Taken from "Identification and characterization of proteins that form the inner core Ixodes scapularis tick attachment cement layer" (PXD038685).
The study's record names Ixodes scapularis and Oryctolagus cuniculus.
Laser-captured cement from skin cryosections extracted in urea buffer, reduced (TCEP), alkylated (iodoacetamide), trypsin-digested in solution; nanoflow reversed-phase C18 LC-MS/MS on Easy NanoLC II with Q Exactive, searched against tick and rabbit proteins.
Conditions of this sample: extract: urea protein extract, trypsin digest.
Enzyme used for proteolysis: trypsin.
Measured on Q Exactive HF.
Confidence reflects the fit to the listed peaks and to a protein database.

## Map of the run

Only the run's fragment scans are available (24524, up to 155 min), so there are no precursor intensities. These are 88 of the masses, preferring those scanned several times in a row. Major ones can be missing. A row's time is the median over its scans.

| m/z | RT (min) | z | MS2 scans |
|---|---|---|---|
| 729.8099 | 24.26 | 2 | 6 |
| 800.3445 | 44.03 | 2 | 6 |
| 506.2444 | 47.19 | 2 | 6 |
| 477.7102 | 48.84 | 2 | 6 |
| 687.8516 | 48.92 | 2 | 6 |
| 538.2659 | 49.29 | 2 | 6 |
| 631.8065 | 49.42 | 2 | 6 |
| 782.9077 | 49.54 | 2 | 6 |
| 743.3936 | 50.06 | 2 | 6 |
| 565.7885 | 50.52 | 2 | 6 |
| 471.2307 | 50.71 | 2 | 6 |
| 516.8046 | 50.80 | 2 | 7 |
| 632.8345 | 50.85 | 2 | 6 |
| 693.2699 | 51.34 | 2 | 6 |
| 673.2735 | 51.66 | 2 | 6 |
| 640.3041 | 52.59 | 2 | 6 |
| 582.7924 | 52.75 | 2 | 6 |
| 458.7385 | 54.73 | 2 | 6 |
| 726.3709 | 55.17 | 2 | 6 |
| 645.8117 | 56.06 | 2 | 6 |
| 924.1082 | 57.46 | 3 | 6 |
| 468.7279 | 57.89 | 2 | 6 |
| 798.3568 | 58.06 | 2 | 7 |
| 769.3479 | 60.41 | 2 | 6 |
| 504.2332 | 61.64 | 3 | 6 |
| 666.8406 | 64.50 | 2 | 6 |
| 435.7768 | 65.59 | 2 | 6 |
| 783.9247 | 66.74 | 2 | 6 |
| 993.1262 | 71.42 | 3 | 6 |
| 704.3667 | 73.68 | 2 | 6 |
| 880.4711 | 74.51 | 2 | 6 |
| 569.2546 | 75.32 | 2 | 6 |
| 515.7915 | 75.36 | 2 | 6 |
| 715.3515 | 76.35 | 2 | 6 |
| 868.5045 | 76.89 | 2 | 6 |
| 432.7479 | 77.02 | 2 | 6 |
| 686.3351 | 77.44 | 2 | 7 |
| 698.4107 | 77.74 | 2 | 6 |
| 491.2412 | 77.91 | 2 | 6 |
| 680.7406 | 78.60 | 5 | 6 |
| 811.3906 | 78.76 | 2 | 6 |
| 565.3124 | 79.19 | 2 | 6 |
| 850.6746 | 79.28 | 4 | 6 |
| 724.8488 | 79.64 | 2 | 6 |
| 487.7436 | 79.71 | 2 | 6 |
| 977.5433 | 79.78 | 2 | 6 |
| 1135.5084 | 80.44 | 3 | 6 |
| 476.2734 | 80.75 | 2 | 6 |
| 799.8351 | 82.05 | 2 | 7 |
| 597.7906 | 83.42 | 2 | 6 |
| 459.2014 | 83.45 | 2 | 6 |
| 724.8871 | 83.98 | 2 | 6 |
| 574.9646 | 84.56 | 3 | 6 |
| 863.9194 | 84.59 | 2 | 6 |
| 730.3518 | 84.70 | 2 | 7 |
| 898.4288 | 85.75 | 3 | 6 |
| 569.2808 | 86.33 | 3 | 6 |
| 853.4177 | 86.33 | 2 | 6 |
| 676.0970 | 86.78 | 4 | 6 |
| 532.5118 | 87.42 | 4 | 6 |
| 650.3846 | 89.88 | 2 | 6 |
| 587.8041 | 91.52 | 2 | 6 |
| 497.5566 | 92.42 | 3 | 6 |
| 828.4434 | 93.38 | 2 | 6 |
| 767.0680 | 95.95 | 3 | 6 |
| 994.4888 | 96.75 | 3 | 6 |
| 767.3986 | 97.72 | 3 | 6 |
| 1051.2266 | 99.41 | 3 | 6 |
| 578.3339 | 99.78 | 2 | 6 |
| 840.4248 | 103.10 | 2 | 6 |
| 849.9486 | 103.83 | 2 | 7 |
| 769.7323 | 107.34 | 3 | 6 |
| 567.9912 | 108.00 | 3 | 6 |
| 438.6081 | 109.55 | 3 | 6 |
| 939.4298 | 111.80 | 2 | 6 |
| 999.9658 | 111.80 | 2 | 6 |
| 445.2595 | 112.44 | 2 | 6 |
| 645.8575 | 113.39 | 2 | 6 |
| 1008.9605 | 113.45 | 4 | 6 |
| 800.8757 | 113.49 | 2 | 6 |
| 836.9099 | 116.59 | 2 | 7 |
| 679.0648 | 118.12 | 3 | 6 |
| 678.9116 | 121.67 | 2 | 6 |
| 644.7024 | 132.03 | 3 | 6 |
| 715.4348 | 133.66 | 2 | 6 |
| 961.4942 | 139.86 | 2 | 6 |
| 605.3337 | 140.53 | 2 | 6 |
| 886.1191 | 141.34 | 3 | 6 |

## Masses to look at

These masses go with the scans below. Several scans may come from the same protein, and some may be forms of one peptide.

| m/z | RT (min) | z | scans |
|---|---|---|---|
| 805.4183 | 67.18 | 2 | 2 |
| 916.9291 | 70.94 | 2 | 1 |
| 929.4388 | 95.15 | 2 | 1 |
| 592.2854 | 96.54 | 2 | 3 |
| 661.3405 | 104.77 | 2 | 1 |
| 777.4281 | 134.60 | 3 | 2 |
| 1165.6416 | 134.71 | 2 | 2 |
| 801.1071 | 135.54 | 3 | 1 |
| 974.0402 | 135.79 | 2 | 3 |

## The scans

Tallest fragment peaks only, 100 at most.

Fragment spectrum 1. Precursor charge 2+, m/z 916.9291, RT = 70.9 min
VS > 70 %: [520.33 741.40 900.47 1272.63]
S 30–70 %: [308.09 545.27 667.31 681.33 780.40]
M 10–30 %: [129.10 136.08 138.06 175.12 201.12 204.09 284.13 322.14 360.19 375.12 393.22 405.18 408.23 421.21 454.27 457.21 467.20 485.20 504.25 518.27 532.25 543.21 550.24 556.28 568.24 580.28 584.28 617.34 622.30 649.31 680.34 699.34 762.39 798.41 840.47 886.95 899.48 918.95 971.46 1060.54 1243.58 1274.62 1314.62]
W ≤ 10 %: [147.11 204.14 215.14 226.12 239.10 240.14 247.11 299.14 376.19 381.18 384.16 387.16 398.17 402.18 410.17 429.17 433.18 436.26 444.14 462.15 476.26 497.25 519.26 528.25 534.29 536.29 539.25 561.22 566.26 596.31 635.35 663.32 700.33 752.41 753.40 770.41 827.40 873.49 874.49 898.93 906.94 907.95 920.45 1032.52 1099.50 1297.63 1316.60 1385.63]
Matched peaks:
- 136.08: Imm-Y
- 175.12: y_1
- 360.19: int(YVP)
- 375.12: b_4
- 433.18: int(PDGY)
- 444.14: b_5-H2O
- 462.15: b_5
- 528.25: y_5-NH3
- 532.25: int(PDGYV)
- 543.21: b_6-H2O
- 545.27: y_5
- 561.22: b_6
- 741.40: y_7
- 840.47: y_8
- 1060.54: y_10
- 1272.63: y_12
- 1385.63: b_14
Best hit: SGDDSVPDGYVPVPGSER - 99%

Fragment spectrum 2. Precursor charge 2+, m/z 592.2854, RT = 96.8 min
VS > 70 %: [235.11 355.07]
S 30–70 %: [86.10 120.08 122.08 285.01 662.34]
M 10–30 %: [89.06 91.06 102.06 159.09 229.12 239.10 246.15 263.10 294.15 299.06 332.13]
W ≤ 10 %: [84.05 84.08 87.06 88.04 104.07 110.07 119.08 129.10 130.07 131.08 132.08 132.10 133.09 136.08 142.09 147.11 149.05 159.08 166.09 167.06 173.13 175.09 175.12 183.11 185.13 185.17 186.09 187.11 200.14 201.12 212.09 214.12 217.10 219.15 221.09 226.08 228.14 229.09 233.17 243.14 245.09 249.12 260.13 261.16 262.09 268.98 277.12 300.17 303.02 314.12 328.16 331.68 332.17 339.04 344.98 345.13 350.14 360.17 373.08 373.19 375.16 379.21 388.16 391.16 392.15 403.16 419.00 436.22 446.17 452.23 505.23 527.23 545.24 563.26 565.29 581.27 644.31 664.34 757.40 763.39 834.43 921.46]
Matched peaks:
- 88.04: a_1
- 120.08: Imm-F
- 159.09: Imm-W
- 175.12: y_1
- 235.11: a_2
- 245.09: b_2-H2O
- 260.13: int(SAT)
- 263.10: b_2
- 331.68: y_5^2
- 332.13: b_3-H2O
- 350.14: b_3
- 373.19: y_6-H2O^2
- 379.21: y_3
- 403.16: b_4-H2O
- 452.23: y_8-H2O^2
- 565.29: y_4
- 662.34: y_5
- 763.39: y_6
- 834.43: y_7
- 921.46: y_8
Best hit: DFSATPWGFR - 99%

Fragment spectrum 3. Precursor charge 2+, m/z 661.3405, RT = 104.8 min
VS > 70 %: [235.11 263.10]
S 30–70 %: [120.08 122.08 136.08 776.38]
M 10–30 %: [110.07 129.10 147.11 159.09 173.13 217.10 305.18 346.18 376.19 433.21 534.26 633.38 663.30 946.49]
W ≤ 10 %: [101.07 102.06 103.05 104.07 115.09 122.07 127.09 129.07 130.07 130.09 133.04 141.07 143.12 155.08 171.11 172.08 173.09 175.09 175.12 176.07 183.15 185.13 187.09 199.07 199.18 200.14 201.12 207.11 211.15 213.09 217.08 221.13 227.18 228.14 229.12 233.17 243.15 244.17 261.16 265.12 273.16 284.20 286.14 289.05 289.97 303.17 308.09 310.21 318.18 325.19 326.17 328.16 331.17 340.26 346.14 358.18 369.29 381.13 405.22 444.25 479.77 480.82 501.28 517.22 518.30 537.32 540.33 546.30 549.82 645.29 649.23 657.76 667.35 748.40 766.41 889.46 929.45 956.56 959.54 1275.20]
Matched peaks:
- 102.06: Imm-E
- 120.08: Imm-F
- 129.10: y_1-H2O
- 130.09: y_1-NH3
- 143.12: int(LG-CO)
- 147.11: y_1
- 171.11: int(LG)
- 199.18: int(LL-CO)
- 227.18: int(LL)
- 233.17: int(FL-CO)
- 235.11: a_2
- 261.16: int(FL)
- 263.10: b_2
- 284.20: int(LGL)
- 305.18: y_3
- 318.18: int(FLG)
- 358.18: b_3-H2O
- 376.19: b_3
- 405.22: a_4
- 433.21: b_4
- 517.22: y_5-NH3
- 518.30: a_5
- 534.26: y_5
- 546.30: b_5
- 645.29: y_6-H2O
- 663.30: y_6
- 776.38: y_7
- 889.46: y_8
- 946.49: y_9
Best hit: DFLGLLENDGTK - 99%

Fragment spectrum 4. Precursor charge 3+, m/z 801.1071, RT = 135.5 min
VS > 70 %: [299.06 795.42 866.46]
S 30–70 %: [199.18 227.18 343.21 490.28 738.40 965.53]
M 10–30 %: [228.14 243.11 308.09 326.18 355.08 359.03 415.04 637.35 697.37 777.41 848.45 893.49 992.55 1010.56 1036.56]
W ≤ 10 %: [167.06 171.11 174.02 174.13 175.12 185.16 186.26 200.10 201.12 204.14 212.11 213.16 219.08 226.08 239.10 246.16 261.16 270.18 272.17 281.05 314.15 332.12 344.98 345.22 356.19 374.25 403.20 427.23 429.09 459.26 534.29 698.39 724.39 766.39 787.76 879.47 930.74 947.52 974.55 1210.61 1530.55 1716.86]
Matched peaks:
- 171.11: int(AV)
- 185.16: int(VL-CO)
- 199.18: a_2
- 200.10: int(QA)
- 201.12: int(TV)
- 213.16: int(VL)
- 227.18: b_2
- 228.14: int(LN)
- 243.11: int(NQ)
- 246.16: y_2
- 314.15: int(NQA)
- 326.18: y_3-NH3
- 343.21: y_3
- 356.19: int(LNQ)
- 427.23: int(LNQA)
- 490.28: y_4
- 534.29: b_5
- 637.35: y_5
- 697.37: b_6
- 738.40: y_6
- 777.41: y_7-H2O
- 795.42: y_7
- 848.45: y_8-H2O
- 866.46: y_8
- 893.49: b_8-H2O
- 947.52: y_9-H2O
- 965.53: y_9
- 992.55: b_9-H2O
- 1010.56: b_9
- 1036.56: y_10
Best hit: ILYGSYLTVLNQAVAGTFFPRA - 99%

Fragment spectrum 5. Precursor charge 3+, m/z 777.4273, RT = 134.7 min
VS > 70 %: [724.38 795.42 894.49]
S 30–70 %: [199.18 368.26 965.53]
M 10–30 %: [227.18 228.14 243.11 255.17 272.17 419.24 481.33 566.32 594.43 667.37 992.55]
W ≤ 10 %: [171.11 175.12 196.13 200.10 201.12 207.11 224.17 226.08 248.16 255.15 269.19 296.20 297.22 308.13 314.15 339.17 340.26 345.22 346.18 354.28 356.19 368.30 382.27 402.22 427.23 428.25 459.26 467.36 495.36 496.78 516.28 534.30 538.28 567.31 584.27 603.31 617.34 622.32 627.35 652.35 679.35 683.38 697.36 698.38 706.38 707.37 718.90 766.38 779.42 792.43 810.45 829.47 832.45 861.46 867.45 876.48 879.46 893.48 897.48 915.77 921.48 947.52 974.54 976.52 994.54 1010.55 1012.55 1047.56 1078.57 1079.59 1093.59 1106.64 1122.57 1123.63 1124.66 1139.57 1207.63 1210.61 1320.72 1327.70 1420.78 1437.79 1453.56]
Against scan 4, the neutral mass is about 71.04 Da lighter. Shared peaks include scan 4's b_2, b_5, b_6 and b_9. Moved by the same mass: scan 4's y_2 to 175.12 (y_1 here), y_3 to 272.17 (y_2 here), y_4 to 419.24 (y_3 here), y_5 to 566.32 (y_4 here), y_6 to 667.37 (y_5 here).
Matched peaks:
- 171.11: int(AV)
- 175.12: y_1
- 199.18: a_2
- 200.10: int(QA)
- 201.12: int(TV)
- 227.18: b_2
- 228.14: int(LN)
- 243.11: int(NQ)
- 255.15: y_2-NH3
- 272.17: y_2
- 308.13: int(YGS)
- 314.15: int(NQA)
- 356.19: int(LNQ)
- 402.22: y_3-NH3
- 419.24: y_3
- 427.23: int(LNQA)
- 428.25: int(TVLN)
- 516.28: b_5-H2O
- 534.30: b_5
- 538.28: y_10-H2O^2
- 566.32: y_4
- 652.35: y_12-NH3^2
- 667.37: y_5
- 679.35: b_6-H2O
- 697.36: b_6
- 706.38: y_6-H2O
- 707.37: y_6-NH3
- 724.38: y_6
- 792.43: b_7-H2O
- 795.42: y_7
- 810.45: b_7
- 876.48: y_8-H2O
- 893.48: b_8-H2O
- 894.49: y_8
- 947.52: y_9-H2O
- 965.53: y_9
- 992.55: b_9-H2O
- 1010.55: b_9
- 1093.59: y_10
- 1123.63: b_10
- 1207.63: y_11
- 1320.72: y_12
Best hit: ILYGSYLTVLNQAVAGTFFPR - 99%

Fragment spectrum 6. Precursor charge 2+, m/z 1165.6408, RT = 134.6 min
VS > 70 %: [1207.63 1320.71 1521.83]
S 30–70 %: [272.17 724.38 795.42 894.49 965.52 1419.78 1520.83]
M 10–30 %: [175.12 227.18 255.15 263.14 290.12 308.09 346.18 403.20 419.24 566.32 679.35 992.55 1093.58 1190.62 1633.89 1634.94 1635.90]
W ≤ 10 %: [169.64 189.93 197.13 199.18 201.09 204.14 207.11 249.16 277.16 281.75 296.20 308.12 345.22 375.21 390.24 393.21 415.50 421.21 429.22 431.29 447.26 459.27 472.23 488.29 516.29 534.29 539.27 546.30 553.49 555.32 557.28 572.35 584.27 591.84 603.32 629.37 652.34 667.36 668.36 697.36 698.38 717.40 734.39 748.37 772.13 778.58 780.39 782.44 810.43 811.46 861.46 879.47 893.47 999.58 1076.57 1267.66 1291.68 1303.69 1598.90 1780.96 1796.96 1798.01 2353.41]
The same neutral mass as scan 5, in a different charge state and at about the same time. Shared peaks include scan 5's y_5, y_6, y_7, y_8, y_9, y_10, y_11 and y_12.
Matched peaks:
- 175.12: y_1
- 199.18: a_2
- 227.18: b_2
- 249.16: int(LY-CO)
- 255.15: y_2-NH3
- 272.17: y_2
- 277.16: int(LY)
- 290.12: int(YGS-H2O)
- 308.12: int(YGS)
- 390.24: b_3
- 419.24: y_3
- 421.21: int(LYGS)
- 447.26: b_4
- 516.29: b_5-H2O
- 534.29: b_5
- 566.32: y_4
- 652.34: y_12-NH3^2
- 667.36: y_5
- 679.35: b_6-H2O
- 697.36: b_6
- 724.38: y_6
- 795.42: y_7
- 893.47: b_8-H2O
- 894.49: y_8
- 965.52: y_9
- 992.55: b_9-H2O
- 1076.57: y_10-NH3
- 1093.58: y_10
- 1190.62: y_11-NH3
- 1207.63: y_11
- 1303.69: y_12-NH3
- 1320.71: y_12
- 1419.78: y_13
- 1520.83: y_14
- 1521.83: y_14 13C
- 1796.96: y_16
Best hit: ILYGSYLTVLNQAVAGTFFPR - 99%

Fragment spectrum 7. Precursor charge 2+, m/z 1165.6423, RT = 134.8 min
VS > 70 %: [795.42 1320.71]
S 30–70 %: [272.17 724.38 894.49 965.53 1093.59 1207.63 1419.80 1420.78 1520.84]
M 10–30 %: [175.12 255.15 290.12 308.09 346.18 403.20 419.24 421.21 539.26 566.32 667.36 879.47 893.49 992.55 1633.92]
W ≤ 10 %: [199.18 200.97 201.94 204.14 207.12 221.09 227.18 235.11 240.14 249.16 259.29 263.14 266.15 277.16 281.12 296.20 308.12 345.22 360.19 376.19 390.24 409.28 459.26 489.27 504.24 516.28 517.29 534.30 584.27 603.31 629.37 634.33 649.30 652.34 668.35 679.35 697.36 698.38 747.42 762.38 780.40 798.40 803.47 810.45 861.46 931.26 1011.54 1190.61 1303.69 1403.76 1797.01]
The same precursor as scan 6 and at about the same time. Recurring here: scan 6's y_7, y_8, y_9, y_10, y_11, y_12, y_13 and y_14.
Matched peaks:
- 175.12: y_1
- 199.18: a_2
- 221.09: int(YG)
- 227.18: b_2
- 249.16: int(LY-CO)
- 255.15: y_2-NH3
- 272.17: y_2
- 277.16: int(LY)
- 290.12: int(YGS-H2O)
- 308.12: int(YGS)
- 390.24: b_3
- 419.24: y_3
- 421.21: int(LYGS)
- 516.28: b_5-H2O
- 534.30: b_5
- 566.32: y_4
- 667.36: y_5
- 679.35: b_6-H2O
- 697.36: b_6
- 724.38: y_6
- 795.42: y_7
- 810.45: b_7
- 893.49: b_8-H2O
- 894.49: y_8
- 965.53: y_9
- 992.55: b_9-H2O
- 1093.59: y_10
- 1190.61: y_11-NH3
- 1207.63: y_11
- 1303.69: y_12-NH3
- 1320.71: y_12
- 1419.80: y_13
- 1520.84: y_14
- 1633.92: y_15
Best hit: ILYGSYLTVLNQAVAGTFFPR - 99%

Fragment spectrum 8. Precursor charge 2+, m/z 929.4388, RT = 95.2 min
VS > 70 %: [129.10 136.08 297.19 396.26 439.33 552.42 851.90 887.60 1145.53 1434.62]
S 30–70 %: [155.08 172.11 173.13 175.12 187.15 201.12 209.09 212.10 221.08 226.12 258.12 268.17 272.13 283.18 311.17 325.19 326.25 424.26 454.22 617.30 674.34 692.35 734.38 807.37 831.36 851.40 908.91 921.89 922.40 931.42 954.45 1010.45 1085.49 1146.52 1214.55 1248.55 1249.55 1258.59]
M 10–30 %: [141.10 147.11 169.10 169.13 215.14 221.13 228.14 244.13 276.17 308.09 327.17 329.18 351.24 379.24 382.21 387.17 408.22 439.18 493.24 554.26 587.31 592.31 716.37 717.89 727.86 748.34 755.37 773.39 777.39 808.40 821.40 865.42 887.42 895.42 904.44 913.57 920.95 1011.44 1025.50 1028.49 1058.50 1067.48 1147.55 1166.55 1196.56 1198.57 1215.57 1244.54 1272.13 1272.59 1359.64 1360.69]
Matched peaks:
- 129.10: a_2
- 136.08: Imm-Y
- 212.10: int(GPG)
- 221.08: y_2
- 228.14: int(GLG)
- 268.17: int(PGL)
- 283.18: a_4
- 311.17: b_4
- 325.19: int(GPGL)
- 396.26: a_5
- 424.26: b_5
- 592.31: b_7-H2O
- 617.30: int(PGLGEY)
- 674.34: y_6-H2O
- 692.35: y_6
- 755.37: b_8-H2O
- 773.39: b_8
- 807.37: y_7
- 851.40: y_15^2
- 851.90: y_15^2 13C
- 904.44: b_9
- 954.45: y_8
- 1067.48: y_9-H2O
- 1085.49: y_9
- 1248.55: y_10
- 1249.55: y_10 13C
- 1434.62: y_12
Best hit: VGPGLGEYMFDKETLSD - 99%

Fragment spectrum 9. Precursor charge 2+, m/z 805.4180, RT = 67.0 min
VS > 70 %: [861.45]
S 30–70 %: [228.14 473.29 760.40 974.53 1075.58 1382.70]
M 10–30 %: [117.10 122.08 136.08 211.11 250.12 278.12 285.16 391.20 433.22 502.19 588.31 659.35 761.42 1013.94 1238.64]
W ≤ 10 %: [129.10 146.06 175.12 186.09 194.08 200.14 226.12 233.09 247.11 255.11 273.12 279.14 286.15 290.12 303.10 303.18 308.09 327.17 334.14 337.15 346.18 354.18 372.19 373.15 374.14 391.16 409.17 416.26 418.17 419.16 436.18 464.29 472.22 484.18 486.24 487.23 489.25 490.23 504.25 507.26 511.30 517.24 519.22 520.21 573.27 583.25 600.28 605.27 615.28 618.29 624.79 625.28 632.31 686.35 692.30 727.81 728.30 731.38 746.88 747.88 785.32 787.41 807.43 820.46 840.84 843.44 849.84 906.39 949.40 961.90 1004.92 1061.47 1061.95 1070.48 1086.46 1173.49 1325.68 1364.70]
Matched peaks:
- 136.08: Imm-Y
- 175.12: y_1
- 186.09: int(QG)
- 200.14: a_2
- 211.11: b_2-NH3
- 228.14: b_2
- 255.11: int(QGS-H2O)
- 273.12: int(QGS)
- 285.16: b_3
- 286.15: y_2-NH3
- 303.18: y_2
- 354.18: b_4-H2O
- 372.19: b_4
- 409.17: int(GSYT)
- 416.26: y_3
- 436.18: int(QGSY)
- 473.29: y_4
- 517.24: b_5-H2O
- 588.31: y_5
- 618.29: b_6-H2O
- 659.35: y_6
- 731.38: b_7-H2O
- 746.88: y_14-H2O^2
- 760.40: y_7
- 843.44: y_8-H2O
- 861.45: y_8
- 974.53: y_9
- 1075.58: y_10
- 1238.64: y_11
- 1325.68: y_12
- 1382.70: y_13
Best hit: VQGSYTITTADGLQR - 99%

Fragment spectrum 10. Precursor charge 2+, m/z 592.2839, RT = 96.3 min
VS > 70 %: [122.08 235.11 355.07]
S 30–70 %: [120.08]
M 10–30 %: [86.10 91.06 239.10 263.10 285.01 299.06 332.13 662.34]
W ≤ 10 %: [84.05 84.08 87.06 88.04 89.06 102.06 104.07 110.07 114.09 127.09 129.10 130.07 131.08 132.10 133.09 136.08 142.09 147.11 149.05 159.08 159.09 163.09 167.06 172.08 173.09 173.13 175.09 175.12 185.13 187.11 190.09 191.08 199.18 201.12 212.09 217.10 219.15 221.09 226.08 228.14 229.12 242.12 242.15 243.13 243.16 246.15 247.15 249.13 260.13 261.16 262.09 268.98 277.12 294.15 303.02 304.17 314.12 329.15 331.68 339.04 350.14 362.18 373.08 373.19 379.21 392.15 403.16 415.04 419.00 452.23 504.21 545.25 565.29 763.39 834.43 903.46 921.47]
Same precursor as scan 2. The peaks in common include that scan's y_1, y_3, y_4, y_5, y_5^2, y_6, y_7 and y_8.
Matched peaks:
- 88.04: a_1
- 120.08: Imm-F
- 159.09: Imm-W
- 175.12: y_1
- 235.11: a_2
- 242.12: int(SAT-H2O)
- 260.13: int(SAT)
- 263.10: b_2
- 331.68: y_5^2
- 332.13: b_3-H2O
- 350.14: b_3
- 373.19: y_6-H2O^2
- 379.21: y_3
- 403.16: b_4-H2O
- 452.23: y_8-H2O^2
- 504.21: b_5-H2O
- 565.29: y_4
- 662.34: y_5
- 763.39: y_6
- 834.43: y_7
- 903.46: y_8-H2O
- 921.47: y_8
Best hit: DFSATPWGFR - 99%

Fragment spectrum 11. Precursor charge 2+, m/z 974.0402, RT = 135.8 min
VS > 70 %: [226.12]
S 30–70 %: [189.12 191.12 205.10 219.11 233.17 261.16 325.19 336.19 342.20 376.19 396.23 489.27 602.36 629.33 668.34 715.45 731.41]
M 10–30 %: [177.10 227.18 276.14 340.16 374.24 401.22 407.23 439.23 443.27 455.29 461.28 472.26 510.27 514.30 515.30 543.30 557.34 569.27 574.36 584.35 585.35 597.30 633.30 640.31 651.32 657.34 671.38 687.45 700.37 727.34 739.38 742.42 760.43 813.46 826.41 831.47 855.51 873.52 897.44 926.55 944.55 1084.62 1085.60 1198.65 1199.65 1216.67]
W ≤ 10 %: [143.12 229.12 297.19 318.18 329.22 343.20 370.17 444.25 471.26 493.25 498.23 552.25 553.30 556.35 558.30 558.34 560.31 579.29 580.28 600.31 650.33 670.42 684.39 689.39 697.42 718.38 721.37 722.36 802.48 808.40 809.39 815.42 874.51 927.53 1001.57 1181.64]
Matched peaks: none
Best hit: none found

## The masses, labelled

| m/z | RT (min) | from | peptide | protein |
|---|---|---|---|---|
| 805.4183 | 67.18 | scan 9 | VQGSYTITTADGLQR | Cuticular protein, putative (B7PDK3) |
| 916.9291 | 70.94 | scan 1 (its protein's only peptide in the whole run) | SGDDSVPDGYVPVPGSER | Serine/arginine repetitive matrix protein 1 (B7Q3K6) (rests on one peptide) |
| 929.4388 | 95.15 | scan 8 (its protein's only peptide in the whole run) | VGPGLGEYMFDKETLSD | Fer (rests on one peptide) |
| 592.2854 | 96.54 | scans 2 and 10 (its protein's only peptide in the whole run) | DFSATPWGFR | PDZ domain protein (B7P6T6) (rests on one peptide) |
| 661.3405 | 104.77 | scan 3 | DFLGLLENDGTK | Putative salivary secreted protein (A0A4D5RHC0) |
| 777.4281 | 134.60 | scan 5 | ILYGSYLTVLNQAVAGTFFPR | Putative salivary secreted protein (A0A4D5RHC0) |
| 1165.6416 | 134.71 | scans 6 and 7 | ILYGSYLTVLNQAVAGTFFPR | Putative salivary secreted protein (A0A4D5RHC0) |
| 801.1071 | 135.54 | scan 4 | ILYGSYLTVLNQAVAGTFFPRA | Putative salivary secreted protein (A0A4D5RHC0) |
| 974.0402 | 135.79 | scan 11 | unknown | - |

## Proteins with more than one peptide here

- Scans 3, 4, 5, 6 and 7: 3 peptides of Putative salivary secreted protein (A0A4D5RHC0). These scans cover residues 64-75 and 260-281 of its 281 residues.